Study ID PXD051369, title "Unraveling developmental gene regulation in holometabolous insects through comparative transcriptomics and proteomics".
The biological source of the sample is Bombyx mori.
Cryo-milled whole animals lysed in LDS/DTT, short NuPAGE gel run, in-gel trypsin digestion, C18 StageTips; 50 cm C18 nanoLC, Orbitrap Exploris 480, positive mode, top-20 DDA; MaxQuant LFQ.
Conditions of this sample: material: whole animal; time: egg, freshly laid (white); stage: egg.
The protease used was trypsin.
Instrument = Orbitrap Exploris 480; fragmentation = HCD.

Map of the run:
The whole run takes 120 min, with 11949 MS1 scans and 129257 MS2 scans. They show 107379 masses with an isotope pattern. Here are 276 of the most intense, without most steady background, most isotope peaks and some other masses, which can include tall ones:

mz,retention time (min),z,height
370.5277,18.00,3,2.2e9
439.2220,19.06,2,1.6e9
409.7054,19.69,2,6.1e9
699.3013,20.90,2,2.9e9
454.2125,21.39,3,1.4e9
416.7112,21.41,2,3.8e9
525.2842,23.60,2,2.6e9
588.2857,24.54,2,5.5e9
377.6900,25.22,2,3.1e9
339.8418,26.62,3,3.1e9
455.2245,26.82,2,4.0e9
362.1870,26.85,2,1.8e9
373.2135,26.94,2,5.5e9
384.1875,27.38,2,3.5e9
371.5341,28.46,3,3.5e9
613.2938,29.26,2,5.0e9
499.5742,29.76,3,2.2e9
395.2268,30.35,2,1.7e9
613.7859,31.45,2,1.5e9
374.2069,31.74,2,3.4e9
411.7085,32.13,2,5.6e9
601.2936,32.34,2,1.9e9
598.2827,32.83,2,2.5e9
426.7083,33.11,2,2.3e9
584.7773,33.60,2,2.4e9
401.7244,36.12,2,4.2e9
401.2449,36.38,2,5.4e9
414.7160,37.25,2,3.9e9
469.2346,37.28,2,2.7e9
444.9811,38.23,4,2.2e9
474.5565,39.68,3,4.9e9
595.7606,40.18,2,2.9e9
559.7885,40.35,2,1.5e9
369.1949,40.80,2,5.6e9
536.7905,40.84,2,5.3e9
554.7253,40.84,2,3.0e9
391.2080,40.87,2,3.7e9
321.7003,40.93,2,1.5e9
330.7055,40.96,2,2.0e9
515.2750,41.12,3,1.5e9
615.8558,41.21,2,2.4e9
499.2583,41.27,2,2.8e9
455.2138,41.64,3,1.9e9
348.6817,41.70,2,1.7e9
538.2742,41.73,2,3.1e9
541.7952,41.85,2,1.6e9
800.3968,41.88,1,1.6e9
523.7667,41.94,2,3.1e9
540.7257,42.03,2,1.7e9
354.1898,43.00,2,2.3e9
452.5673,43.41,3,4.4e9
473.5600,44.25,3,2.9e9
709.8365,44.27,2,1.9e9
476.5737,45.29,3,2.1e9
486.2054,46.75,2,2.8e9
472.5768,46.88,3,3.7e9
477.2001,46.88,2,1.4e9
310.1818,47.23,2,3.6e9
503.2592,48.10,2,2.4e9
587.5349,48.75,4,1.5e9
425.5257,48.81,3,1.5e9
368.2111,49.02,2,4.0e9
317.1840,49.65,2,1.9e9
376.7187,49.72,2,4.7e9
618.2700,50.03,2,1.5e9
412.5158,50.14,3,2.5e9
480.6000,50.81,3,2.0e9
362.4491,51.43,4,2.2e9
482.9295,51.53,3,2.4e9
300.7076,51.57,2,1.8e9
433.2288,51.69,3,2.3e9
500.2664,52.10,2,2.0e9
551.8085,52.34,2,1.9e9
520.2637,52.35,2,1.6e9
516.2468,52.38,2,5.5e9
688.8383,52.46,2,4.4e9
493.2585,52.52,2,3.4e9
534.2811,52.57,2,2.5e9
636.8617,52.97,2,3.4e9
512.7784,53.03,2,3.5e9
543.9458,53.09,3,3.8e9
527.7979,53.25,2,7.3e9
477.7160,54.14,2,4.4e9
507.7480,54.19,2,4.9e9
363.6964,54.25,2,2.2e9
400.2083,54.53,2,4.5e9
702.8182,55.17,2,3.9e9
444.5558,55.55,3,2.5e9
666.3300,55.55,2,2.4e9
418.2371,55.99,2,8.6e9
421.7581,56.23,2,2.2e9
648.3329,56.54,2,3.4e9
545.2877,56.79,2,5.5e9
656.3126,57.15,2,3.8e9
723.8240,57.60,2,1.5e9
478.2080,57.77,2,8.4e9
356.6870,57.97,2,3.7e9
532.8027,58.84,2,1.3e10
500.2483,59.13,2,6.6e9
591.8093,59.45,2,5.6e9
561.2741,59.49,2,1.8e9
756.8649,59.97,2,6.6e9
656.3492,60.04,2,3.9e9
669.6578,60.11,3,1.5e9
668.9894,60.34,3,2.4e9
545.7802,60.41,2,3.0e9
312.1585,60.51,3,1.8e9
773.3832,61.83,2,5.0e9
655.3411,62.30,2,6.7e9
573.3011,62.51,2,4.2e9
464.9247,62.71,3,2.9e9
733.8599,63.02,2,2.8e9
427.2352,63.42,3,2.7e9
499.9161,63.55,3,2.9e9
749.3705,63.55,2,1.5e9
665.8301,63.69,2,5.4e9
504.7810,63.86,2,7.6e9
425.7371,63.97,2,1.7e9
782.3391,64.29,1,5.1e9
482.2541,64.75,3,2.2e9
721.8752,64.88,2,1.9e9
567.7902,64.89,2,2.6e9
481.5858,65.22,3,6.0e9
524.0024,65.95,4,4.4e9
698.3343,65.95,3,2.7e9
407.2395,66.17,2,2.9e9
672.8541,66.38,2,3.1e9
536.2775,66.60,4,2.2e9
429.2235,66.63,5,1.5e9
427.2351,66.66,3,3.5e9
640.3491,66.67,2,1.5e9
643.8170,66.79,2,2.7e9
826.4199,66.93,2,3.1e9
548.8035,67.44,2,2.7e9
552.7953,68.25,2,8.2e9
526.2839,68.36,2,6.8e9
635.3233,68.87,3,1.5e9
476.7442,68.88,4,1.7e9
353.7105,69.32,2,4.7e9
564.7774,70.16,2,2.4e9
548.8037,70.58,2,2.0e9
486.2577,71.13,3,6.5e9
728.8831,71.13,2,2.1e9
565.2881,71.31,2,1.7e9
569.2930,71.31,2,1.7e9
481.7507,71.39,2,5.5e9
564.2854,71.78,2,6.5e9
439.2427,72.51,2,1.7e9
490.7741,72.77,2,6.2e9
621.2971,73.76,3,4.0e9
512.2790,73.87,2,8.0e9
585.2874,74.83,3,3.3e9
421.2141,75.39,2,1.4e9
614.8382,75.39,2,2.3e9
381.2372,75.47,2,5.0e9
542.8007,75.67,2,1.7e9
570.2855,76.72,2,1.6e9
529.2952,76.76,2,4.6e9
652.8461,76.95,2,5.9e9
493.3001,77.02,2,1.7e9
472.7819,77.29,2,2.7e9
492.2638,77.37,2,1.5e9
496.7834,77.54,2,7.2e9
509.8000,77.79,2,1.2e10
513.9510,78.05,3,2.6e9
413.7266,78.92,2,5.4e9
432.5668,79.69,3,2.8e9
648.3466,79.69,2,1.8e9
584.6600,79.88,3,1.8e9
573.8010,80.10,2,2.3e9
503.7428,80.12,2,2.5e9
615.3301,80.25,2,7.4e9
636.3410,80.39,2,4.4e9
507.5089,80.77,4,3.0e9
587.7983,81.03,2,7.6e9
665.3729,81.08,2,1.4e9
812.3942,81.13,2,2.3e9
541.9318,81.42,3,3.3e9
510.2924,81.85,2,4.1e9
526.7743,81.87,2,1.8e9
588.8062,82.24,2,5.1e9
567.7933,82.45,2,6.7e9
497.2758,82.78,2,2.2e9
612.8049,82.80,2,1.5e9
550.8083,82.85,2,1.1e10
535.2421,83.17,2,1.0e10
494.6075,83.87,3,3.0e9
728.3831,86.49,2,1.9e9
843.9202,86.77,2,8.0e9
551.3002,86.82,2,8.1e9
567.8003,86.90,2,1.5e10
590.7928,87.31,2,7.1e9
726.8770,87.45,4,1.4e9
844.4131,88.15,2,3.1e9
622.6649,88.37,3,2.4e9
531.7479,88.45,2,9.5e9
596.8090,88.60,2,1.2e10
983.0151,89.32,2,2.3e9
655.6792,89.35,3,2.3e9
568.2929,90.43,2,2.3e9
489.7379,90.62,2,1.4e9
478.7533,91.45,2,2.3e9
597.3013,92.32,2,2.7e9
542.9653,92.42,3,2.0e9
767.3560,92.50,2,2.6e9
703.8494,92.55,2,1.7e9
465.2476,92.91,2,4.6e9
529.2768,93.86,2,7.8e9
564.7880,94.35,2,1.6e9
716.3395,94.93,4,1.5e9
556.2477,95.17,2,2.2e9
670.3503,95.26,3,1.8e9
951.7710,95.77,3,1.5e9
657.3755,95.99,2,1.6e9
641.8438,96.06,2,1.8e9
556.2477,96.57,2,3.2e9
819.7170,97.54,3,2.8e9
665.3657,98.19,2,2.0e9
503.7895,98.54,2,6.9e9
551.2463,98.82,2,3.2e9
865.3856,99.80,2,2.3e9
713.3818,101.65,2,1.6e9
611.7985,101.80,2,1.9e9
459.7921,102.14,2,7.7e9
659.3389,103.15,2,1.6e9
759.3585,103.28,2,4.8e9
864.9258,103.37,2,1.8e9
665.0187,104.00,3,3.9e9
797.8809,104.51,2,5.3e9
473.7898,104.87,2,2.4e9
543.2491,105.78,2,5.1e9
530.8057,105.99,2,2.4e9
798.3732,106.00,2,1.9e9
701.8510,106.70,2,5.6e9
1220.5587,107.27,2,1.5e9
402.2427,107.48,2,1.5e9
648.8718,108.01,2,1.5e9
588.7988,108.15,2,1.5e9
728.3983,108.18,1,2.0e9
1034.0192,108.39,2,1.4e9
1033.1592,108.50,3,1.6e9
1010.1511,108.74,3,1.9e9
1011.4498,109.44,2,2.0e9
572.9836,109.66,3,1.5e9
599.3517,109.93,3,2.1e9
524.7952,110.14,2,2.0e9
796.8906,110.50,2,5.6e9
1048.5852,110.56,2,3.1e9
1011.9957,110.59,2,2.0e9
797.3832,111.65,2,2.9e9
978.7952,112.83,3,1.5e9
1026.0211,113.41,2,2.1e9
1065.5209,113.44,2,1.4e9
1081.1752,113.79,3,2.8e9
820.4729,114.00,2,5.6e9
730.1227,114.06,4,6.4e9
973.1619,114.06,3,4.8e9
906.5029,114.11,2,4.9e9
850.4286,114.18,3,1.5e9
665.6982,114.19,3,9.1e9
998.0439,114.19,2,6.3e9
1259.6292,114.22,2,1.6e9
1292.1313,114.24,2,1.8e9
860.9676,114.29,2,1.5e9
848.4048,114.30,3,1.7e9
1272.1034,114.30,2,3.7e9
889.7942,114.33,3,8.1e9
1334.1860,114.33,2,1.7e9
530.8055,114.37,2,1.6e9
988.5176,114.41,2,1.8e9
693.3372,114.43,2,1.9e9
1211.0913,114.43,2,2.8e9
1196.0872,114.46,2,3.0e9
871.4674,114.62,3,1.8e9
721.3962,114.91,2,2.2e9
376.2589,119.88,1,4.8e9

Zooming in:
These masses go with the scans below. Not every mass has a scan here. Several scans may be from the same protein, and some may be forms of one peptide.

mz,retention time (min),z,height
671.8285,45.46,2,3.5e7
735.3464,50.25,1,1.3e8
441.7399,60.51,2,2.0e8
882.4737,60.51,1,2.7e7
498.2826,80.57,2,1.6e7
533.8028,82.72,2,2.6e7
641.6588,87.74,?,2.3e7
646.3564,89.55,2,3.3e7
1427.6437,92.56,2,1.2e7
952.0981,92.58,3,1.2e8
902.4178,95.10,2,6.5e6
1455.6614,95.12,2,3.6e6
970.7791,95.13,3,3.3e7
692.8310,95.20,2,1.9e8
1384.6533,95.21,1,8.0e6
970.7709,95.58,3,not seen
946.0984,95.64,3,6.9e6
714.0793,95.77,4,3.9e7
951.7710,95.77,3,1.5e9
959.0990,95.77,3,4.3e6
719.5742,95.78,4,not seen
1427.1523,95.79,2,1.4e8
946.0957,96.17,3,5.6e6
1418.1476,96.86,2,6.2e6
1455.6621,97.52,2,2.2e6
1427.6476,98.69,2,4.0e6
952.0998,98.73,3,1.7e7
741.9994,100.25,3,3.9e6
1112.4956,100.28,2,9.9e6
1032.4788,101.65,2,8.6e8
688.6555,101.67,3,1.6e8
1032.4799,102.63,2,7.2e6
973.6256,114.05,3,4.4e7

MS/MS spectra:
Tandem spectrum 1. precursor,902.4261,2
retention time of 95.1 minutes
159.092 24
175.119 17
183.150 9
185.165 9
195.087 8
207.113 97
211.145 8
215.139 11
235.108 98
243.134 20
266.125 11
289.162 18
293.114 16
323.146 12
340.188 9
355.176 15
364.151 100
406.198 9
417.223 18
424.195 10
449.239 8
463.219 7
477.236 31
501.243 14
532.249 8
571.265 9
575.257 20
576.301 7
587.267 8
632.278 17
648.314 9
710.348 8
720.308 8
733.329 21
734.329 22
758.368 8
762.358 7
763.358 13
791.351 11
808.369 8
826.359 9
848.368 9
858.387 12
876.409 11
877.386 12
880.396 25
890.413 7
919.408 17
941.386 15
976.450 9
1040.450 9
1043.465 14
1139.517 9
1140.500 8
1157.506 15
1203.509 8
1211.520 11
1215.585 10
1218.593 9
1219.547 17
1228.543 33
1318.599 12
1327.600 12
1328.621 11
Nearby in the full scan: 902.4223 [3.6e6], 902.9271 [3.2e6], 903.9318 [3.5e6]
Call: AYELVANYFTGHQYQ [0.90]
Matched peaks: b_3 (364.151) | b_2 (235.108) | a_2 (207.113) | y_10 (1228.543) | b_4 (477.236) | y_7 (880.396) | y_6 (733.329) | int(EL) (243.134) | y_4 (575.257) | y_5 (632.278) | y_2-17 (293.114) | y_9 (1157.506) | y_8 (1043.465) | int(GHQ) (323.146) | y_14-17^2 (858.387) | y_11 (1327.600) | int(HQ) (266.125) | y_10-17 (1211.520) | int(EL-28) (215.139) | int(TGHQ) (424.195) | int(YEL) (406.198) | a_4 (449.239) | int(GH) (195.087) | b_5 (576.301)

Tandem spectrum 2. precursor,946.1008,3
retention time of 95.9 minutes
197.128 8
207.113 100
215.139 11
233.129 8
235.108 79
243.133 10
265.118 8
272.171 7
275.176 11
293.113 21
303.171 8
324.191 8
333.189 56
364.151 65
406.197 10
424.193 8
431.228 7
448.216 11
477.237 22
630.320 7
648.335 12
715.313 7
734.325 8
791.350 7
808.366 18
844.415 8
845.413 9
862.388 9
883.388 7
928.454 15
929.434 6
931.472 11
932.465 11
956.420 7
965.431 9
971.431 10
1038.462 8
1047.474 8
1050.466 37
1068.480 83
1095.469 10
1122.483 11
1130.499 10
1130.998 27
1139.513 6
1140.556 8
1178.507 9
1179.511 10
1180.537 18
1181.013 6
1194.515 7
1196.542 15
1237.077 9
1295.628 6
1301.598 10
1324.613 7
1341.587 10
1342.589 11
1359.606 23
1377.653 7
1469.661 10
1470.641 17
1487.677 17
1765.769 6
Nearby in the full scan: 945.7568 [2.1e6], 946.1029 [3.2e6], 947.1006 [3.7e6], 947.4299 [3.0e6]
Call: unidentified

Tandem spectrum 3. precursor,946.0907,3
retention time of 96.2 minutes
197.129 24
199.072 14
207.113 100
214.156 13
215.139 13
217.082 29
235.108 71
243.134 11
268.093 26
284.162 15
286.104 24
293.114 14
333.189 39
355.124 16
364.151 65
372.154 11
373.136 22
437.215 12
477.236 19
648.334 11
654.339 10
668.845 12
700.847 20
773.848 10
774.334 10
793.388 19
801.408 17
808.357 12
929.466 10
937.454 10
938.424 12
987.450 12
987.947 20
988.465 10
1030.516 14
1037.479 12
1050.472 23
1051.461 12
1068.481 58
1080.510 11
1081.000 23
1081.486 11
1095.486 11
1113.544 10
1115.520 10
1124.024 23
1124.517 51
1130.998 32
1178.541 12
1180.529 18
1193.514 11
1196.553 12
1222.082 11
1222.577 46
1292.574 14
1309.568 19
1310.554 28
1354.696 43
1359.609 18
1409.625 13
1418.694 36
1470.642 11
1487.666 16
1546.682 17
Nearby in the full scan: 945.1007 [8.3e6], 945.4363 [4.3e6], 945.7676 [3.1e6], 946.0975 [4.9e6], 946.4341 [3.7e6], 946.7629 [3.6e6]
Compared with scan 1, this peptide measures about 1032.41 Da heavier. The peaks in common include that scan's b_2, b_3 and b_4.
Call: AYELVAN[Ammonia-loss]YFTGHQYQPYC[Carbamidomethyl]SIDGTR [0.60] or AYELVANYFTGHQ[Ammonia-loss]YQPYC[Carbamidomethyl]SIDGTR [0.05] or something else [0.35]
Matched peaks for the leading candidate: a_2 (207.113) | b_2 (235.108) | b_3 (364.151) | y_9 (1068.481) | y_3 (333.189) | y_19^2 (1130.998) | y_9-18 (1050.472) | b_4 (477.236) | y_11 (1359.609) | y_20^2 (1180.529) | y_12 (1487.666) | y_22-18^2 (1292.574) | int(YE) (293.114) | int(EL-28) (215.139) | b_9-17 (1037.479) | y_9-17 (1051.461) | y_10-18 (1178.541) | y_7 (808.357) | y_10 (1196.553) | int(EL) (243.134) | y_12-17 (1470.642) | y_18^2 (1095.486) | y_6 (648.334)

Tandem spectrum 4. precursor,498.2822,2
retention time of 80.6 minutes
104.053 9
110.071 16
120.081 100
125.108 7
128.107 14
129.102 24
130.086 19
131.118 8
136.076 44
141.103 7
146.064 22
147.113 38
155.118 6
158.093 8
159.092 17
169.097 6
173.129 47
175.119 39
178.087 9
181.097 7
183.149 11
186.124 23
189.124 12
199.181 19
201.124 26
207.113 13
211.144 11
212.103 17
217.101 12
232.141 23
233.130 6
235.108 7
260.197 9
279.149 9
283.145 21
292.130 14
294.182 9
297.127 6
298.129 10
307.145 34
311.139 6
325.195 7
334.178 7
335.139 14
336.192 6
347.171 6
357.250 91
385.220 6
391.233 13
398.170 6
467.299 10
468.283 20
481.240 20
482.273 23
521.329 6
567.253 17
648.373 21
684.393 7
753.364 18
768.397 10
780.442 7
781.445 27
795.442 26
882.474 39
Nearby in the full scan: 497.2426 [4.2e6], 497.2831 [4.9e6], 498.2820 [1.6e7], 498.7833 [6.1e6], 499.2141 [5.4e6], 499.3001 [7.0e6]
Call: LSFYQPLK [0.99]
Matched peaks: immonium F (120.081) | y_3 (357.250) | a_2 (173.129) | immonium Y (136.076) | y_7 (882.474) | y_1 (147.113) | y_6 (795.442) | b_2 (201.124) | y_1-18 (129.102) | int(FY-28) (283.145) | y_5 (648.373) | y_4-17 (468.283) | y_1-17 (130.086) | int(YQ) (292.130) | int(SF-28) (207.113) | int(PL) (211.144) | int(PL-28) (183.149) | y_4-18 (467.299) | y_2 (260.197) | int(SF) (235.108) | int(SFY) (398.170) | int(FY) (311.139)

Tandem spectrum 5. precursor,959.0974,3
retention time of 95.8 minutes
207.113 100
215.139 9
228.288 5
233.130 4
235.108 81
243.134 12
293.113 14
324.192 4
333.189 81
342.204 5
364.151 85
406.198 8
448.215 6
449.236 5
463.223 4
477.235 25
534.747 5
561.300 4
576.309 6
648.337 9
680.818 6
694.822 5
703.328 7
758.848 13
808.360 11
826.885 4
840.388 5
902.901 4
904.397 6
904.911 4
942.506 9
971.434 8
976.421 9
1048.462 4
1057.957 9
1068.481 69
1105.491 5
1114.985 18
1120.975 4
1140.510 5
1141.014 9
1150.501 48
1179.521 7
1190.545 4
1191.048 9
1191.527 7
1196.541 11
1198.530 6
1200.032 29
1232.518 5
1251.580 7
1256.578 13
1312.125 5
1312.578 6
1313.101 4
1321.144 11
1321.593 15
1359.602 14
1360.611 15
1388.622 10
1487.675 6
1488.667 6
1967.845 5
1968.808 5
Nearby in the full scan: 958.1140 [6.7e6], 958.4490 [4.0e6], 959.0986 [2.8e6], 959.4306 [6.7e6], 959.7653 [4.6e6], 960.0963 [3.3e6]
Call: unidentified

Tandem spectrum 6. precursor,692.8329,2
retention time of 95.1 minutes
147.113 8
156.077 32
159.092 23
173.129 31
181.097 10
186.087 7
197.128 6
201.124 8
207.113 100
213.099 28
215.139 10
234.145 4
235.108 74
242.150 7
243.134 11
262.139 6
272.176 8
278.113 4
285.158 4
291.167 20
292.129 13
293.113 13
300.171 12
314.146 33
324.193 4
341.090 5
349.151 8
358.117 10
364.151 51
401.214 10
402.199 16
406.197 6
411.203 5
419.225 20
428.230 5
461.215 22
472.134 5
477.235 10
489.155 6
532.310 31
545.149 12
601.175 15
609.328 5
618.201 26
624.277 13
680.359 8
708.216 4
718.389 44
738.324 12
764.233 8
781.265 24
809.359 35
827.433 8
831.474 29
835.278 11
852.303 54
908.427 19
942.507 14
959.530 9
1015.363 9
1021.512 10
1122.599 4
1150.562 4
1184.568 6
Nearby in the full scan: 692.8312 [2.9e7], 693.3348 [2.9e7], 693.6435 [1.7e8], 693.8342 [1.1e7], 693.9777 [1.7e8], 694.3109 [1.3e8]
Relative to scan 1, this peptide measures about 419.19 Da lighter. The peaks in common include scan 1's b_2, b_3 and b_4. Shifted by that mass: that scan's y_5 to 213.099 (y_2 here), y_6 to 314.146 (y_3 here), y_7 to 461.215 (y_4 here), y_8 to 624.277 (y_5 here), y_9 to 738.324 (y_6 here).
Call: AYELVANYFTGH [0.99]
Matched peaks: a_2 (207.113) | b_2 (235.108) | b_3 (364.151) | y_7 (809.359) | y_3 (314.146) | y_1 (156.077) | y_2 (213.099) | y_4 (461.215) | y_8 (908.427) | y_5 (624.277) | int(YE) (293.113) | y_6 (738.324) | int(EL) (243.134) | y_9 (1021.512) | b_4 (477.235) | int(EL-28) (215.139) | int(ANY) (349.151) | int(AN) (186.087) | int(YEL) (406.197) | int(NY) (278.113) | int(VAN) (285.158) | y_10 (1150.562)

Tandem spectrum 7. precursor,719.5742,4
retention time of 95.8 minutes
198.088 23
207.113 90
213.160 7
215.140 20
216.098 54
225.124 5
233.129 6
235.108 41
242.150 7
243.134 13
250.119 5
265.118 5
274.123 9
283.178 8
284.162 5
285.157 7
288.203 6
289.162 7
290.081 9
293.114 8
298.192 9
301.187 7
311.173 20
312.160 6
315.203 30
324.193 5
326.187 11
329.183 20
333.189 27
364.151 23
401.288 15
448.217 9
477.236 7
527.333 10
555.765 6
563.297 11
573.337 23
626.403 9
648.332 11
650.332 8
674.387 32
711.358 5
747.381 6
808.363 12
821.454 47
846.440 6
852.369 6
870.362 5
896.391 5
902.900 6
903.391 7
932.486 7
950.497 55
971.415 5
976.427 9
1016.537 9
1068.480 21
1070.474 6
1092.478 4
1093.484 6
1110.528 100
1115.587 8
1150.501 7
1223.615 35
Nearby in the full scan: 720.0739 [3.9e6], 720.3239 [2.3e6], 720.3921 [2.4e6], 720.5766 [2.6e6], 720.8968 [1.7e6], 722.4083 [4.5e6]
Call: none found

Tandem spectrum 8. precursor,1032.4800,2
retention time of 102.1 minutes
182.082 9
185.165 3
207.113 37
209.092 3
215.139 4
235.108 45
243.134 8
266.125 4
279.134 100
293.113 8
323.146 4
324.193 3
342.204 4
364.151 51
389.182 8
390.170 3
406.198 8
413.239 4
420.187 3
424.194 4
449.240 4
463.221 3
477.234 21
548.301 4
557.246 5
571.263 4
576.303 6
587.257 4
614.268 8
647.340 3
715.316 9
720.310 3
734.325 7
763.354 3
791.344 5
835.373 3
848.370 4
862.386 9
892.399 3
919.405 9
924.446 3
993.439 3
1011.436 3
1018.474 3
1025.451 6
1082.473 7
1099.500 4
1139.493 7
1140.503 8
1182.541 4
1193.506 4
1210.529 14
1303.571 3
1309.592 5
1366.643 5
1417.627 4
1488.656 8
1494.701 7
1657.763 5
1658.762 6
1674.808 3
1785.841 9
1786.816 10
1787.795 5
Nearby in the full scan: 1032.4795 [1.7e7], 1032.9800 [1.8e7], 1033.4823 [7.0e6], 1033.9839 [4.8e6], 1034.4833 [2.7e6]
Compared with scan 1, the neutral mass is about 260.11 Da heavier. Shared peaks include scan 1's b_2, b_3, b_4 and b_5. Moved by the same mass: scan 1's y_4 to 835.373 (y_6 here), y_5 to 892.399 (y_7 here), y_6 to 993.439 (y_8 here), y_7 to 1140.503 (y_9 here), y_8 to 1303.571 (y_10 here).
Call: AYELVANYFTGHQYQPY [0.99]
Matched peaks: y_2 (279.134) | b_3 (364.151) | b_2 (235.108) | a_2 (207.113) | b_4 (477.234) | y_1 (182.082) | y_12 (1488.656) | int(YE) (293.113) | int(EL) (243.134) | int(YEL) (406.198) | y_3-18 (389.182) | y_9 (1140.503) | b_13 (1494.701) | b_5 (576.303) | b_14+i (1658.762) | b_14 (1657.763) | int(HQYQ) (557.246) | b_12 (1366.643) | int(GHQ) (323.146) | int(EL-28) (215.139) | y_11 (1417.627) | int(TGHQ) (424.194) | int(HQ) (266.125) | a_4 (449.240) | int(ELVA) (413.239) | int(ELV) (342.204) | b_8 (924.446) | y_6 (835.373) | int(ELV-18) (324.193) | y_7 (892.399) | y_10 (1303.571) | b_6 (647.340) | int(QYQ) (420.187) | y_3-17 (390.170) | y_8 (993.439)

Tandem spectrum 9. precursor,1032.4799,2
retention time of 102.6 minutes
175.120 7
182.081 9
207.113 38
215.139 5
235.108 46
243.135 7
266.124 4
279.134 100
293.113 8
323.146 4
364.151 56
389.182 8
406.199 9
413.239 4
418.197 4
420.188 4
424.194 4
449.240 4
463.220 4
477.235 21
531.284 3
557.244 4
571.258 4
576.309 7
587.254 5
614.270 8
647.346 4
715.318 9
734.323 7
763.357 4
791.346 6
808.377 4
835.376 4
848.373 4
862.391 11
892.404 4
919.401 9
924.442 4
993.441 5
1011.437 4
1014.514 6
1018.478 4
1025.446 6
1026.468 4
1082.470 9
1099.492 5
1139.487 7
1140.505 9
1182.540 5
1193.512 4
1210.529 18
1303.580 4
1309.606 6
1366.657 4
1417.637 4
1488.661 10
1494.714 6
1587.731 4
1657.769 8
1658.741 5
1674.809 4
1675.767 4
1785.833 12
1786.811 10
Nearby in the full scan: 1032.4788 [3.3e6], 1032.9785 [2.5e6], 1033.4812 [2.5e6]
Same precursor as scan 8. Recurring here: scan 8's y_2, y_6, y_7, y_8, y_9, y_10, y_11 and y_12.
Call: AYELVANYFTGHQYQPY [0.99]
Matched peaks: y_2 (279.134) | b_3 (364.151) | b_2 (235.108) | a_2 (207.113) | b_4 (477.235) | b_15 (1785.833) | y_12 (1488.661) | y_9 (1140.505) | y_1 (182.081) | int(YEL) (406.199) | int(YE) (293.113) | b_14 (1657.769) | y_3-18 (389.182) | int(EL) (243.135) | b_5 (576.309) | b_13 (1494.714) | int(EL-28) (215.139) | y_8 (993.441) | b_6 (647.346) | y_11 (1417.637) | y_6 (835.376) | int(GHQ) (323.146) | b_12 (1366.657) | int(TGHQ) (424.194) | y_7 (892.404) | y_13 (1587.731) | int(HQ) (266.124) | int(ELVA) (413.239) | b_8 (924.442) | y_10 (1303.580) | int(QYQ) (420.188) | a_4 (449.240)

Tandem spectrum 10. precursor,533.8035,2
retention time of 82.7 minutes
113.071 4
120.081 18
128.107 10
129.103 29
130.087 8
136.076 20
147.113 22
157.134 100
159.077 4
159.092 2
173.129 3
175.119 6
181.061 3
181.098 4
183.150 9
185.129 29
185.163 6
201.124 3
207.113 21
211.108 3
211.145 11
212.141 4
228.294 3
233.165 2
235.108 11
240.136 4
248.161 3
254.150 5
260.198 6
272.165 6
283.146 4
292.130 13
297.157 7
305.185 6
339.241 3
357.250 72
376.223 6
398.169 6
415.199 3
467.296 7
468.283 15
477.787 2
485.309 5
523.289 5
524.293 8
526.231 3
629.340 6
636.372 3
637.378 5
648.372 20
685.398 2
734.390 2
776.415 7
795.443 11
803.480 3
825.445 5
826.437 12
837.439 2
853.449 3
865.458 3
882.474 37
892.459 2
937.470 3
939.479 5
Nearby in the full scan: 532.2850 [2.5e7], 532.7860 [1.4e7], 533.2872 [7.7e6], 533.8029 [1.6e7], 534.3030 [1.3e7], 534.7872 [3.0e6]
Compared with scan 4, this peptide measures about 71.04 Da heavier. Recurring here: scan 4's y_1, y_2, y_3, y_5, y_6 and y_7.
Call: ALSFYQPLK [0.99]
Matched peaks: a_2 (157.134) | y_3 (357.250) | y_7 (882.474) | b_2 (185.129) | y_1-18 (129.103) | y_1 (147.113) | int(SF-28) (207.113) | y_5 (648.372) | immonium Y (136.076) | immonium F (120.081) | y_4-17 (468.283) | int(YQ) (292.130) | y_6 (795.443) | int(PL) (211.145) | int(SF) (235.108) | int(PL-28) (183.150) | y_1-17 (130.087) | y_4-18 (467.296) | y_2 (260.198) | int(SFY) (398.169) | b_3-18 (254.150) | y_4 (485.309) | int(LS) (201.124) | int(LS-28) (173.129) | int(SFYQ) (526.231) | y_3-18 (339.241)

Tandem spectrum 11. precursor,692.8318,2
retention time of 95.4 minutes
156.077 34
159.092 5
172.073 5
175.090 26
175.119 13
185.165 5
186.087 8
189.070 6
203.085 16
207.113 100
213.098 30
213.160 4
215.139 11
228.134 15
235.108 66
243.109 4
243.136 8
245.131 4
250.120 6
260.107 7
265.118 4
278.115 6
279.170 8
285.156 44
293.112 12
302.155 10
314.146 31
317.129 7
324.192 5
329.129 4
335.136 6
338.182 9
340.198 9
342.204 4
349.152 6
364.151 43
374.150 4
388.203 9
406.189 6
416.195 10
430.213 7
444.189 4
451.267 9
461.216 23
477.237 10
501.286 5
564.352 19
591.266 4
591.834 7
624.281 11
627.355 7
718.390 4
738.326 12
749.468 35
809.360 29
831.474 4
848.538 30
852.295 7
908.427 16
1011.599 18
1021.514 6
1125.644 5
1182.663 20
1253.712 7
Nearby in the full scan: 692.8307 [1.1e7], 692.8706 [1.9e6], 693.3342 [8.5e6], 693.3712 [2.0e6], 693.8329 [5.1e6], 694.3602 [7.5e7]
Same precursor as scan 6 and at about the same time. The peaks in common include scan 6's y_2, y_3, y_4, y_5, y_6, y_7, y_8 and y_9.
Call: AYELVANYFTGH [0.99]
Matched peaks: a_2 (207.113) | b_2 (235.108) | int(VAN) (285.156) | b_3 (364.151) | y_1 (156.077) | y_3 (314.146) | y_2 (213.098) | y_7 (809.360) | y_4 (461.216) | y_8 (908.427) | int(YE) (293.112) | y_6 (738.326) | y_5 (624.281) | int(EL-28) (215.139) | b_4 (477.237) | int(AN) (186.087) | int(EL) (243.136) | int(ANY) (349.152) | y_9 (1021.514) | int(NY-28) (250.120) | int(NY) (278.115) | int(LV-28) (185.165) | int(ELV-18) (324.192) | int(ELV) (342.204) | int(YE-28) (265.118) | int(LV) (213.160)

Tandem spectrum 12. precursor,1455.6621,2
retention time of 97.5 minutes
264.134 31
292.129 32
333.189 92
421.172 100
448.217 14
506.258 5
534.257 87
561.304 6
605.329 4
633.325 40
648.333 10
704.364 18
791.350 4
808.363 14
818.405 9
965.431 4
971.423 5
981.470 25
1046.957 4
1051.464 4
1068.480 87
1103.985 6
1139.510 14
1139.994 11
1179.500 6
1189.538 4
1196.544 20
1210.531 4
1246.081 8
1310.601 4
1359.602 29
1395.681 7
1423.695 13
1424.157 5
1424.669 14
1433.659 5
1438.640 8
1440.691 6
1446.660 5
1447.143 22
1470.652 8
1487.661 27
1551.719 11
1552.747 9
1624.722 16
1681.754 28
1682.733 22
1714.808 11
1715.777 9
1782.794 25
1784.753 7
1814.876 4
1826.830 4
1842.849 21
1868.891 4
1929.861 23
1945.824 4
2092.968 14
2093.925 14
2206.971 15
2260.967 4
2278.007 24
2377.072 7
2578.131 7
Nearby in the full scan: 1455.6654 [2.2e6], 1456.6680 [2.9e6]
Call: [Carbamidomethyl]-AYELVANYFTGHQYQPYC[Carbamidomethyl]SIDGTR [0.75] or something else [0.25]
Matched peaks: b_3 (421.172) | y_3 (333.189) | b_4 (534.257) | y_9 (1068.480) | b_5 (633.325) | b_2 (292.129) | a_2 (264.134) | y_11 (1359.602) | y_14 (1681.754) | y_12 (1487.661) | y_15 (1782.794) | b_8 (981.470) | y_19 (2278.007) | y_16 (1929.861) | parent-17^2 (1447.143) | b_15 (1842.849) | y_10 (1196.544) | b_6 (704.364) | y_13 (1624.722) | y_18 (2206.971) | y_7 (808.363) | y_19^2 (1139.510) | y_4 (448.217) | b_13 (1551.719) | y_6 (648.333) | b_7 (818.405) | b_21 (2578.131) | y_20 (2377.072) | y_5 (561.304) | y_18^2 (1103.985) | y_8 (971.423) | parent-18^2 (1446.660) | a_5 (605.329) | y_16^2 (965.431) | y_17^2 (1046.957) | y_19-17 (2260.967)

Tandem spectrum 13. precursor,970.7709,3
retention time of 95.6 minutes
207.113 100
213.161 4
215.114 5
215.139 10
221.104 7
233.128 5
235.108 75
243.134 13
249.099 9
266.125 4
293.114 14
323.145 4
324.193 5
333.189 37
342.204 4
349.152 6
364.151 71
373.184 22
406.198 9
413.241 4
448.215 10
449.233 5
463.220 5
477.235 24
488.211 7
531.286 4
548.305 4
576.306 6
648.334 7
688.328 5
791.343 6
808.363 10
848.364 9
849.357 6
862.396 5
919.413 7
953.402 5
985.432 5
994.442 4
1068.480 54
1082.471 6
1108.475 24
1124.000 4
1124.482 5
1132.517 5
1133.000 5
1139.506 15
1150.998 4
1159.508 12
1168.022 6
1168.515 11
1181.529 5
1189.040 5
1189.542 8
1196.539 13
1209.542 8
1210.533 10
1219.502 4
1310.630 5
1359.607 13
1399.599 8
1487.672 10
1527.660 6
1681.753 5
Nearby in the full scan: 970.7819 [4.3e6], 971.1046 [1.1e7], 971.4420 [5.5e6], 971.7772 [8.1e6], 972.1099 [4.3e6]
Call: AYELVANYFTGH[Carbamidomethyl]QYQPYC[Carbamidomethyl]SIDGTR [0.35] or something else [0.65]
Matched peaks: a_2 (207.113) | b_2 (235.108) | b_3 (364.151) | y_9 (1068.480) | y_3 (333.189) | b_4 (477.235) | int(YE) (293.114) | y_11 (1359.607) | y_10 (1196.539) | int(EL) (243.134) | y_19-17^2 (1159.508) | y_19^2+i (1168.515) | int(EL-28) (215.139) | y_7 (808.363) | y_4 (448.215) | y_12 (1487.672) | int(YEL) (406.198) | y_6 (648.334) | b_5 (576.306) | y_7-17 (791.343) | y_19^2 (1168.022) | int(ANY) (349.152) | int(ELV-18) (324.193) | y_13 (1681.753) | y_16-17^2 (985.432) | a_5 (548.305) | int(LV) (213.161) | int(ELV) (342.204) | int(H[Carbamidomethyl]Q) (323.145) | int(ELVA) (413.241)

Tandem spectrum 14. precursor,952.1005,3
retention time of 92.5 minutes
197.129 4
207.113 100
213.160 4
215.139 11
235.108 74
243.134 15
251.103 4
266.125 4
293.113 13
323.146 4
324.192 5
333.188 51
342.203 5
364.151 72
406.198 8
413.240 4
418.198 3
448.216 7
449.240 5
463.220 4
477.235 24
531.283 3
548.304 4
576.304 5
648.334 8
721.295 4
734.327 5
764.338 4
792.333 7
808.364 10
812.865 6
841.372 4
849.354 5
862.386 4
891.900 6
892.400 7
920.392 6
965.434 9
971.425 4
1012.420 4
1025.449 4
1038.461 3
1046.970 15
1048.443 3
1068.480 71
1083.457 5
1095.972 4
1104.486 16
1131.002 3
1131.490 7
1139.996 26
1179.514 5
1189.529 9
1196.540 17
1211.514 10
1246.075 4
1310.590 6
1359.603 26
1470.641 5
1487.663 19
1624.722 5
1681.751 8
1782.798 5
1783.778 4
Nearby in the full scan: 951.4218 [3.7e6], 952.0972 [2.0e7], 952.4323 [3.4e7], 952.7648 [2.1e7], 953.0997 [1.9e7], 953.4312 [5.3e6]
Relative to scan 8, the neutral mass is about 790.33 Da heavier. Recurring here: that scan's b_2, b_3, b_4 and b_5.
Call: AYELVAN[Deamidated]YFTGHQYQPYC[Carbamidomethyl]SIDGTR [0.99]
Matched peaks: a_2 (207.113) | b_2 (235.108) | b_3 (364.151) | y_9 (1068.480) | y_3 (333.188) | y_11 (1359.603) | y_19^2 (1139.996) | b_4 (477.235) | y_12 (1487.663) | y_10 (1196.540) | y_18^2 (1104.486) | y_17^2 (1046.970) | int(EL) (243.134) | int(YE) (293.113) | int(EL-28) (215.139) | y_7 (808.364) | y_20^2 (1189.529) | y_16^2 (965.434) | int(YEL) (406.198) | y_6 (648.334) | y_14 (1681.751) | y_19-17^2 (1131.490) | y_4 (448.216) | y_15^2+i (892.400) | y_22^2 (1310.590) | y_15^2 (891.900) | y_13^2 (812.865) | b_5 (576.304) | y_10-17 (1179.514) | int(ELV) (342.203) | y_15 (1782.798) | y_12-17 (1470.641) | y_13 (1624.722) | int(ELV-18) (324.192) | a_4 (449.240) | y_18-17^2 (1095.972) | y_8 (971.425) | int(LV) (213.160) | y_21^2 (1246.075) | int(HQ) (266.125) | y_14^2 (841.372) | int(GHQ) (323.146) | int(ELVA) (413.240) | y_17-17^2 (1038.461) | y_19-18^2 (1131.002)

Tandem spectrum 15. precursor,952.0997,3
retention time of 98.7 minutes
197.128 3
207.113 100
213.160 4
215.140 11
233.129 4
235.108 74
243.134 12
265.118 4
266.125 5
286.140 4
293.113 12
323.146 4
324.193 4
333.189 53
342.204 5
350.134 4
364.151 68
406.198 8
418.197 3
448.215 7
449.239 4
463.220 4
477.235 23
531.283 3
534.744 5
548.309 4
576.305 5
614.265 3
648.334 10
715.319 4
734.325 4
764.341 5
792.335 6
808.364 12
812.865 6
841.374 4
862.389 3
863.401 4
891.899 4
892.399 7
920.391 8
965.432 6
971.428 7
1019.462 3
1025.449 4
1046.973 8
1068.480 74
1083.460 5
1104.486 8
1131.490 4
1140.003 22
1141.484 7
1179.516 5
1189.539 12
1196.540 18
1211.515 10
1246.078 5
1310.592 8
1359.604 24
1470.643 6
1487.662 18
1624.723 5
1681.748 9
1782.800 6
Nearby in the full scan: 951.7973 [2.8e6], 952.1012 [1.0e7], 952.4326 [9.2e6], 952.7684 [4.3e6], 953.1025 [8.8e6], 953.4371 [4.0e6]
The same precursor as scan 14, but 6 min later. Shared peaks include that scan's y_15^2, y_16^2, y_17^2, y_18^2, y_19^2, y_20^2, y_21^2 and y_22^2.
Call: AYELVAN[Deamidated]YFTGHQYQPYC[Carbamidomethyl]SIDGTR [0.98]
Matched peaks: a_2 (207.113) | y_9 (1068.480) | b_2 (235.108) | b_3 (364.151) | y_3 (333.189) | y_11 (1359.604) | b_4 (477.235) | y_19^2 (1140.003) | y_12 (1487.662) | y_10 (1196.540) | y_7 (808.364) | int(EL) (243.134) | y_20^2 (1189.539) | int(YE) (293.113) | int(EL-28) (215.140) | y_6 (648.334) | y_14 (1681.748) | y_17^2 (1046.973) | y_22^2 (1310.592) | int(YEL) (406.198) | y_18^2 (1104.486) | y_4 (448.215) | y_8 (971.428) | y_15^2+i (892.399) | y_15 (1782.800) | y_12-17 (1470.643) | y_13^2 (812.865) | y_16^2 (965.432) | y_10-17 (1179.516) | y_21^2 (1246.078) | y_13 (1624.723) | b_5 (576.305) | int(ELV) (342.204) | y_9^2 (534.744) | int(HQ) (266.125) | int(ELV-18) (324.193) | y_15^2 (891.899) | y_19-17^2 (1131.490) | int(GHQ) (323.146) | a_5 (548.309) | int(LV) (213.160) | y_14^2 (841.374) | a_4 (449.239) | int(AN[Deamidated]Y) (350.134) | int(YE-28) (265.118) | int(VAN[Deamidated]) (286.140)

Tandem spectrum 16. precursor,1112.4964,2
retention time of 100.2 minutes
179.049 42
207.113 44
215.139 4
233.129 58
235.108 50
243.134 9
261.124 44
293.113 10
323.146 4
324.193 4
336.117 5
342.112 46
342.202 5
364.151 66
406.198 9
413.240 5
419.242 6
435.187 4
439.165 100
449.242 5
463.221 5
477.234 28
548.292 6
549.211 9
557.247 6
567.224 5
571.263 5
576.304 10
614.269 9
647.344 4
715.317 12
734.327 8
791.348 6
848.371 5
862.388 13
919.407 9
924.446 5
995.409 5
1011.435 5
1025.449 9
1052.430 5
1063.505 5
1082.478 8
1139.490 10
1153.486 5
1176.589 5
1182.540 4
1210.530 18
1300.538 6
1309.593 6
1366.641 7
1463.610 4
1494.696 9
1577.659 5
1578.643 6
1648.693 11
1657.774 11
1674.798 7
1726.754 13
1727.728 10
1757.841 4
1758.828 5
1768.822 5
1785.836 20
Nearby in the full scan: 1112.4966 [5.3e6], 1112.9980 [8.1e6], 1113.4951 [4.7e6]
Compared with scan 8, the neutral mass is about 160.03 Da heavier. The peaks in common include scan 8's b_3, b_4, b_5, b_6, b_8, b_12, b_13 and b_14. Moved by the same mass: scan 8's y_1 to 342.112 (y_2 here), y_2 to 439.165 (y_3 here), y_6 to 995.409 (y_7 here), y_7 to 1052.430 (y_8 here), y_8 to 1153.486 (y_9 here).
Call: AYELVANYFTGHQYQPYC[Carbamidomethyl] [0.99]
Matched peaks: y_3 (439.165) | b_3 (364.151) | int(PY-28) (233.129) | b_2 (235.108) | y_2 (342.112) | int(PY) (261.124) | a_2 (207.113) | y_1 (179.049) | b_4 (477.234) | b_15 (1785.836) | b_14 (1657.774) | y_13 (1648.693) | int(YE) (293.113) | b_5 (576.304) | b_13 (1494.696) | int(YEL) (406.198) | int(EL) (243.134) | y_4-18 (549.211) | b_12 (1366.641) | int(HQYQ) (557.247) | y_10 (1300.538) | a_4 (449.242) | b_15-17 (1768.822) | y_12 (1577.659) | int(ELVA) (413.240) | y_9 (1153.486) | b_8 (924.446) | y_7 (995.409) | y_8 (1052.430) | int(ELV) (342.202) | y_4 (567.224) | y_11 (1463.610) | b_6 (647.344) | int(ELV-18) (324.193) | int(EL-28) (215.139) | a_15 (1757.841) | int(GHQ) (323.146)

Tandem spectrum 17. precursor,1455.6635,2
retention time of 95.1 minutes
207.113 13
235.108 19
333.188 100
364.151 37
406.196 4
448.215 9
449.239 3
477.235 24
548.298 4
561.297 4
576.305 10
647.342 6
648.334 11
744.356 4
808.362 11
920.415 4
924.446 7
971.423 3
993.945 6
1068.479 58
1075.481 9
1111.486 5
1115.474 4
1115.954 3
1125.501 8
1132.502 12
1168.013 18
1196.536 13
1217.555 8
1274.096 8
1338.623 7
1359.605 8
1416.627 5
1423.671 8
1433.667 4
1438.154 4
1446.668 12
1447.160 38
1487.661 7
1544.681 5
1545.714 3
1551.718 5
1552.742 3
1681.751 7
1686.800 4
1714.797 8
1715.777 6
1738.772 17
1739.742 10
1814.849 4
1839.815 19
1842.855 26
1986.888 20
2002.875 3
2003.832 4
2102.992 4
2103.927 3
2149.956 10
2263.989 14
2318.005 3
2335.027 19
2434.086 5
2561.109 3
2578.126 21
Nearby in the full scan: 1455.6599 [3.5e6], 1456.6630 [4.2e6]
Against scan 14, the neutral mass is about 56.03 Da heavier. Shared peaks include that scan's y_4, y_6, y_7, y_8, y_9, y_10, y_11 and y_12. Shifted by that mass, divided by the ion's charge: that scan's y_18^2 to 1132.502, y_19^2 to 1168.013, y_20^2 to 1217.555, y_21^2 to 1274.096, y_22^2 to 1338.623.
Call: AYELVANYFTGH[Carbamidomethyl]QYQPYC[Carbamidomethyl]SIDGTR [0.90]
Matched peaks: y_3 (333.188) | y_9 (1068.479) | parent-17^2 (1447.160) | b_3 (364.151) | b_15 (1842.855) | b_4 (477.235) | b_21 (2578.126) | y_16 (1986.888) | y_15 (1839.815) | b_2 (235.108) | y_19 (2335.027) | y_19^2 (1168.013) | y_14 (1738.772) | y_18 (2263.989) | y_10 (1196.536) | a_2 (207.113) | y_18^2 (1132.502) | parent-18^2 (1446.668) | y_7 (808.362) | y_6 (648.334) | b_5 (576.305) | y_17 (2149.956) | y_4 (448.215) | y_17^2 (1075.481) | y_21^2 (1274.096) | b_12 (1423.671) | y_20^2 (1217.555) | b_14 (1714.797) | y_11 (1359.605) | y_12 (1487.661) | y_22^2 (1338.623) | y_13 (1681.751) | b_8 (924.446) | y_16^2 (993.945) | b_6 (647.342) | b_13 (1551.718) | y_20 (2434.086) | y_5 (561.297) | a_15 (1814.849) | int(YEL) (406.196) | a_14 (1686.800) | b_7-17 (744.356) | y_15^2 (920.415) | b_17 (2102.992) | y_8 (971.423) | a_4 (449.239) | b_21-17 (2561.109) | y_19-17 (2318.005)

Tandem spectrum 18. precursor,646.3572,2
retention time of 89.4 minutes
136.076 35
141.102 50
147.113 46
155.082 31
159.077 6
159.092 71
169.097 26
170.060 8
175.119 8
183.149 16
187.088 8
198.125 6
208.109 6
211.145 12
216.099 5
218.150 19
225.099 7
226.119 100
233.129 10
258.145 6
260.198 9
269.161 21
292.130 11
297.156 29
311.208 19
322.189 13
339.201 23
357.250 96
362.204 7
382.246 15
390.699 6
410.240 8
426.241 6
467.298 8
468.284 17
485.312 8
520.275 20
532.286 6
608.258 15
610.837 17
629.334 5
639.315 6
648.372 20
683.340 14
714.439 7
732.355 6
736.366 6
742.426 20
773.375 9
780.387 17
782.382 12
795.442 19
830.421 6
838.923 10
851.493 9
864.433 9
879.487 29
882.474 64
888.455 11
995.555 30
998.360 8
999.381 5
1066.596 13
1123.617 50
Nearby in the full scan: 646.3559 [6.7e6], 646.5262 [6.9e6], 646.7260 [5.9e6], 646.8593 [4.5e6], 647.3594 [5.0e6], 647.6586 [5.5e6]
Compared with scan 10, the neutral mass is about 225.11 Da heavier. The peaks in common include that scan's y_1, y_2, y_3, y_4, y_5, y_6 and y_7. Shifted by that mass: that scan's b_2 to 410.240 (b_5 here).
Call: APGALSFYQPLK [0.99]
Matched peaks: b_3 (226.119) | y_3 (357.250) | y_7 (882.474) | a_2 (141.102) | y_10 (1123.617) | y_1 (147.113) | immonium Y (136.076) | int(PG) (155.082) | y_8 (995.555) | b_4 (297.156) | b_2 (169.097) | int(QPL) (339.201) | a_4 (269.161) | y_5 (648.372) | y_6 (795.442) | y_4-17 (468.284) | y_11^2 (610.837) | int(PL-28) (183.149) | a_5 (382.246) | y_9 (1066.596) | int(PL) (211.145) | int(YQ) (292.130) | y_2 (260.198) | y_4 (485.312) | y_4-18 (467.298) | b_5 (410.240) | a_3 (198.125) | b_3-18 (208.109)

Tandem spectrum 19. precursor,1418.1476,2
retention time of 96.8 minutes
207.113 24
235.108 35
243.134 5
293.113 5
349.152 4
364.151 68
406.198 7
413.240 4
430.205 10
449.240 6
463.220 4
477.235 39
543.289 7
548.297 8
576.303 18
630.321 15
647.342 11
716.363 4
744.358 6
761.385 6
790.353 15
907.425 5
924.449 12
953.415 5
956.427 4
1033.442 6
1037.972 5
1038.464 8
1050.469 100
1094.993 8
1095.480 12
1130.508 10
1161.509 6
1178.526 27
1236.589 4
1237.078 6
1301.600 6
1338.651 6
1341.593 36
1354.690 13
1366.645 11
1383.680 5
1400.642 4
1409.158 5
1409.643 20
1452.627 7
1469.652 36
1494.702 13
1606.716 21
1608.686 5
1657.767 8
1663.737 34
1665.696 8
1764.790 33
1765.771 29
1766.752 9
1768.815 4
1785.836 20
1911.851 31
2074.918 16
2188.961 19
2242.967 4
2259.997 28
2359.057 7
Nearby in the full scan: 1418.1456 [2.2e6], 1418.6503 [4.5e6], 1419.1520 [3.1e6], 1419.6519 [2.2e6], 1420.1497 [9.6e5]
Call: AYELVANYFTGHQYQPYC[Carbamidomethyl]SID[Dehydrated]GTR [0.45] or AYELVANYFTGHQYQPYC[Carbamidomethyl]SIDGT[Dehydrated]R [0.40] or something else [0.15]
Matched peaks for the leading candidate: y_9 (1050.469) | b_3 (364.151) | b_4 (477.235) | y_12 (1469.652) | y_11 (1341.593) | b_2 (235.108) | y_14 (1663.737) | y_15 (1764.790) | y_16 (1911.851) | y_19 (2259.997) | y_10 (1178.526) | a_2 (207.113) | y_13 (1606.716) | b_15 (1785.836) | parent-17^2 (1409.643) | y_18 (2188.961) | b_5 (576.303) | y_17 (2074.918) | y_6 (630.321) | y_7 (790.353) | b_13 (1494.702) | b_8 (924.449) | b_6 (647.342) | b_12 (1366.645) | y_4 (430.205) | y_19^2 (1130.508) | y_18^2 (1094.993) | b_14 (1657.767) | y_17^2+i (1038.464) | y_5 (543.289) | y_12-17 (1452.627) | y_20 (2359.057) | int(YEL) (406.198) | a_12 (1338.651) | y_9-17 (1033.442) | a_4 (449.240) | b_7-17 (744.358) | y_10-17 (1161.509) | b_7 (761.385) | int(EL) (243.134) | int(YE) (293.113) | y_8 (953.415) | y_17^2 (1037.972) | parent-18^2 (1409.158) | b_8-17 (907.425) | int(ELVA) (413.240) | y_19-17 (2242.967) | b_15-17 (1768.815) | y_16^2 (956.427) | int(ANY) (349.152) | y_21^2 (1236.589)

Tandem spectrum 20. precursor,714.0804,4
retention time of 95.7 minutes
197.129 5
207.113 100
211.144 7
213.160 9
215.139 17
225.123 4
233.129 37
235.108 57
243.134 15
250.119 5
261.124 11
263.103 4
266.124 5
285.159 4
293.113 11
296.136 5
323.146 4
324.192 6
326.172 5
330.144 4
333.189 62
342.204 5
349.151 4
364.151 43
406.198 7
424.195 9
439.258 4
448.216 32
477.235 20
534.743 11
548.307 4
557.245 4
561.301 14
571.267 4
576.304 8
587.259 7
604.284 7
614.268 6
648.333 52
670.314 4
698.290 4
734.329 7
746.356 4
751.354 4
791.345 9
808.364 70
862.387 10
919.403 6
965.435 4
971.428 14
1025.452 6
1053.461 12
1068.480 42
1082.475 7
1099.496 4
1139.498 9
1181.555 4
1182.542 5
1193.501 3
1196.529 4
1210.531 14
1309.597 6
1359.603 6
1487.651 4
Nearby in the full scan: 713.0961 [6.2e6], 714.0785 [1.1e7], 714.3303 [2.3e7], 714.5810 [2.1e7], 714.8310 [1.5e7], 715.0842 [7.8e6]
Relative to scan 17, the neutral mass is about 57.02 Da lighter. The peaks in common include scan 17's y_5, y_6, y_7, y_8, y_9, y_10, y_11 and y_12. Shifted by that mass, divided by the ion's charge: scan 17's y_16^2 to 965.435, y_19^2 to 1139.498.
Call: AYELVANYFTGHQYQPYC[Carbamidomethyl]SIDGTR [0.99]
Matched peaks: a_2 (207.113) | y_7 (808.364) | y_3 (333.189) | b_2 (235.108) | y_6 (648.333) | b_3 (364.151) | y_9 (1068.480) | int(PY-28) (233.129) | y_4 (448.216) | b_4 (477.235) | int(EL-28) (215.139) | int(EL) (243.134) | y_5 (561.301) | y_8 (971.428) | int(PY) (261.124) | y_9^2 (534.743) | int(YE) (293.113) | y_19^2 (1139.498) | int(TGHQ) (424.195) | int(LV) (213.160) | b_5 (576.304) | int(YEL) (406.198) | y_11 (1359.603) | int(ELV-18) (324.192) | int(ELV) (342.204) | int(HQ) (266.124) | int(TGH) (296.136) | y_12 (1487.651) | y_10 (1196.529) | int(ANY) (349.151) | int(GHQ) (323.146) | y_16^2 (965.435) | a_5 (548.307) | int(HQYQ) (557.245) | int(EL-18) (225.123)

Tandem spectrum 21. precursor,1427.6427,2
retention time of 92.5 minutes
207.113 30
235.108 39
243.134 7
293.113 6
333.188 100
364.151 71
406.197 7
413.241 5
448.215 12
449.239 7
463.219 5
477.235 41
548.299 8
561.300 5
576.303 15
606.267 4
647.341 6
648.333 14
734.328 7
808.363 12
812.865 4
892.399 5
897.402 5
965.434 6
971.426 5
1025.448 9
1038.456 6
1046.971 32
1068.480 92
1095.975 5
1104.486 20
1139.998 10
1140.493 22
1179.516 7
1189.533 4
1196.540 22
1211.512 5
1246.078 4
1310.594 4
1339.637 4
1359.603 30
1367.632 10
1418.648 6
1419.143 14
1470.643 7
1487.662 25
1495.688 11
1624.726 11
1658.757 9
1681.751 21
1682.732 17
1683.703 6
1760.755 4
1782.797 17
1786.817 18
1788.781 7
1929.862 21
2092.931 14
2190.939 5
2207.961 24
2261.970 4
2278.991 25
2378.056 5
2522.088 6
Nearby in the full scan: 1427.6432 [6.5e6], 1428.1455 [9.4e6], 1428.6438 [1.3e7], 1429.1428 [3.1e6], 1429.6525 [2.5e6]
Same neutral mass as scan 15, at another charge, but 6 min earlier. The peaks in common include scan 15's y_15, y_16^2, y_17^2, y_18^2, y_19^2, y_20^2, y_21^2 and y_22^2.
Call: AYELVAN[Deamidated]YFTGHQYQPYC[Carbamidomethyl]SIDGTR [0.99]
Matched peaks: y_3 (333.188) | y_9 (1068.480) | b_3 (364.151) | b_4 (477.235) | b_2 (235.108) | y_17^2 (1046.971) | y_11 (1359.603) | a_2 (207.113) | y_12 (1487.662) | y_19 (2278.991) | y_18 (2207.961) | y_10 (1196.540) | y_19^2+i (1140.493) | y_16 (1929.862) | y_14 (1681.751) | y_18^2 (1104.486) | b_15 (1786.817) | y_15 (1782.797) | b_5 (576.303) | y_17 (2092.931) | y_6 (648.333) | parent-17^2 (1419.143) | y_7 (808.363) | y_4 (448.215) | y_13 (1624.726) | b_13 (1495.688) | y_19^2 (1139.998) | b_12 (1367.632) | b_14 (1658.757) | int(EL) (243.134) | y_12-17 (1470.643) | y_10-17 (1179.516) | a_4 (449.239) | int(YEL) (406.197) | y_16^2 (965.434) | parent-18^2 (1418.648) | b_21 (2522.088) | b_6 (647.341) | y_17-17^2 (1038.456) | int(YE) (293.113) | int(ELVA) (413.241) | y_20 (2378.056) | y_8 (971.426) | y_5 (561.300) | y_18-17^2 (1095.975) | y_18-17 (2190.939) | y_20^2 (1189.533) | y_21^2 (1246.078) | y_13^2 (812.865) | a_12 (1339.637) | y_19-17 (2261.970) | y_22^2 (1310.594)

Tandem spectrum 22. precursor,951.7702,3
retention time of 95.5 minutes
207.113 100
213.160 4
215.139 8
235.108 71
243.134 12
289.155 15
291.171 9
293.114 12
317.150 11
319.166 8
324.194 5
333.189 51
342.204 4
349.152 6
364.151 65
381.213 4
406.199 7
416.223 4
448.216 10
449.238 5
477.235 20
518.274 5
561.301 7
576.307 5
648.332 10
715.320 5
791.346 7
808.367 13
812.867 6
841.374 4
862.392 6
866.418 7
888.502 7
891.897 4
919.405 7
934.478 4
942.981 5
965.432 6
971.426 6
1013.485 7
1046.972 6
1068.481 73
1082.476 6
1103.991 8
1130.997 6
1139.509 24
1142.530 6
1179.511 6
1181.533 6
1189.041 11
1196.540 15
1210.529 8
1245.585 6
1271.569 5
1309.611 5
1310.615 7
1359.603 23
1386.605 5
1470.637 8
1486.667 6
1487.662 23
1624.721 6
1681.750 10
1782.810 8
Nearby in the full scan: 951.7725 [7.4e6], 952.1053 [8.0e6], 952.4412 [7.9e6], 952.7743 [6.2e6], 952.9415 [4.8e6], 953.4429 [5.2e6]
The same neutral mass as scan 20, in a different charge state and at about the same time. The peaks in common include scan 20's y_7, y_8, y_9, y_10, y_11, y_12, y_16^2 and y_19^2.
Call: AYELVANYFTGHQYQPYC[Carbamidomethyl]SIDGTR [0.99]
Matched peaks: a_2 (207.113) | y_9 (1068.481) | b_2 (235.108) | b_3 (364.151) | y_3 (333.189) | y_19^2 (1139.509) | y_11 (1359.603) | y_12 (1487.662) | b_4 (477.235) | y_10 (1196.540) | y_7 (808.367) | int(EL) (243.134) | int(YE) (293.114) | y_20^2 (1189.041) | y_14 (1681.750) | y_6 (648.332) | y_4 (448.216) | int(EL-28) (215.139) | y_18^2 (1103.991) | y_12-17 (1470.637) | int(YEL) (406.199) | y_5 (561.301) | y_16^2 (965.432) | y_10-17 (1179.511) | y_13^2 (812.867) | y_13 (1624.721) | int(ANY) (349.152) | y_21^2 (1245.585) | y_19-17^2 (1130.997) | y_8 (971.426) | y_17^2 (1046.972) | a_4 (449.238) | b_5 (576.307) | int(ELV-18) (324.194) | y_15^2 (891.897) | int(LV) (213.160) | y_14^2 (841.374) | int(ELV) (342.204)

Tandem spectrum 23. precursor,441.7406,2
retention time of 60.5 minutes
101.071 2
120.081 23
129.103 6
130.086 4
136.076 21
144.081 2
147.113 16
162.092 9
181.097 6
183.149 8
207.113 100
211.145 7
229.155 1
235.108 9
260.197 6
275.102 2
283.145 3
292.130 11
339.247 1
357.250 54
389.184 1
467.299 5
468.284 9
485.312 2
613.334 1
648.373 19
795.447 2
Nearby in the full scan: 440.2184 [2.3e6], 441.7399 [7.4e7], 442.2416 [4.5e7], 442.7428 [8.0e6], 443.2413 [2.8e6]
Against scan 4, the neutral mass is about 113.08 Da lighter. Shared peaks include that scan's y_1, y_2, y_3, y_5 and y_6.
Call: SFYQPLK [0.99]
Matched peaks: a_2 (207.113) | y_3 (357.250) | immonium F (120.081) | immonium Y (136.076) | y_5 (648.373) | y_1 (147.113) | int(YQ) (292.130) | y_4-17 (468.284) | b_2 (235.108) | int(PL-28) (183.149) | int(PL) (211.145) | y_2 (260.197) | y_1-18 (129.103) | y_4-18 (467.299) | y_1-17 (130.086) | immonium Q (101.071) | y_6 (795.447) | y_4 (485.312) | int(YQP) (389.184)

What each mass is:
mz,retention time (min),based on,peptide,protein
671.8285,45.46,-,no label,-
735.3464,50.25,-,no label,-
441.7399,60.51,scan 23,SFYQPLK,VG
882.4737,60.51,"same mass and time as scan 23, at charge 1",SFYQPLK,VG
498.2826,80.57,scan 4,LSFYQPLK,VG
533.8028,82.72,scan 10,ALSFYQPLK,VG
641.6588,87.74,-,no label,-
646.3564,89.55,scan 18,APGALSFYQPLK,VG
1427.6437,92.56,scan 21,AYELVAN[Deamidated]YFTGHQYQPYC[Carbamidomethyl]SIDGTR,VG
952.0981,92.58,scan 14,AYELVAN[Deamidated]YFTGHQYQPYC[Carbamidomethyl]SIDGTR,VG
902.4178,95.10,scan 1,AYELVANYFTGHQYQ,VG
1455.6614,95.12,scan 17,AYELVANYFTGH[Carbamidomethyl]QYQPYC[Carbamidomethyl]SIDGTR,VG
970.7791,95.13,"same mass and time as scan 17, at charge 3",AYELVANYFTGH[Carbamidomethyl]QYQPYC[Carbamidomethyl]SIDGTR,VG
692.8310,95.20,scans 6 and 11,AYELVANYFTGH,VG
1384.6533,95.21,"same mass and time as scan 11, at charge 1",AYELVANYFTGH,VG
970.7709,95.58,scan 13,AYELVANYFTGH[Carbamidomethyl]QYQPYC[Carbamidomethyl]SIDGTR (only a guess),"VG, if the peptide is right"
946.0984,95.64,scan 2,no label,-
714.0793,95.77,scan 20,AYELVANYFTGHQYQPYC[Carbamidomethyl]SIDGTR,VG
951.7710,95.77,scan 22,AYELVANYFTGHQYQPYC[Carbamidomethyl]SIDGTR,VG
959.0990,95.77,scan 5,no label,-
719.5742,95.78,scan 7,no label,-
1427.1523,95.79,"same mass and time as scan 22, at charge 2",AYELVANYFTGHQYQPYC[Carbamidomethyl]SIDGTR,VG
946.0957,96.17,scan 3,AYELVAN[Ammonia-loss]YFTGHQYQPYC[Carbamidomethyl]SIDGTR (uncertain),"VG, if the peptide is right"
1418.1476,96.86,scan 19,AYELVANYFTGHQYQPYC[Carbamidomethyl]SID[Dehydrated]GTR (site uncertain),VG
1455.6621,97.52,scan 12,[Carbamidomethyl]-AYELVANYFTGHQYQPYC[Carbamidomethyl]SIDGTR (uncertain),"VG, if the peptide is right"
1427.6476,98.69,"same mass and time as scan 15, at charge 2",AYELVAN[Deamidated]YFTGHQYQPYC[Carbamidomethyl]SIDGTR,VG
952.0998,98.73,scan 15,AYELVAN[Deamidated]YFTGHQYQPYC[Carbamidomethyl]SIDGTR,VG
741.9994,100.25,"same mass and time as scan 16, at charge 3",AYELVANYFTGHQYQPYC[Carbamidomethyl],VG
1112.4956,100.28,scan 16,AYELVANYFTGHQYQPYC[Carbamidomethyl],VG
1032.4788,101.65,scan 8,AYELVANYFTGHQYQPY,VG
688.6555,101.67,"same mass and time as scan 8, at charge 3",AYELVANYFTGHQYQPY,VG
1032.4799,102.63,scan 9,AYELVANYFTGHQYQPY,VG
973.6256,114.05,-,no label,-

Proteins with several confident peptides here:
- Scans 1, 4, 6, 8, 9, 10, 11, 14, 15, 16, 17, 18, 19, 20, 21, 22 and 23: 9 peptides of Vitellogenin (VG, Q27309). These scans cover residues 1422-1457 of its 1782 residues. Scans 3, 12 and 13 may belong here too.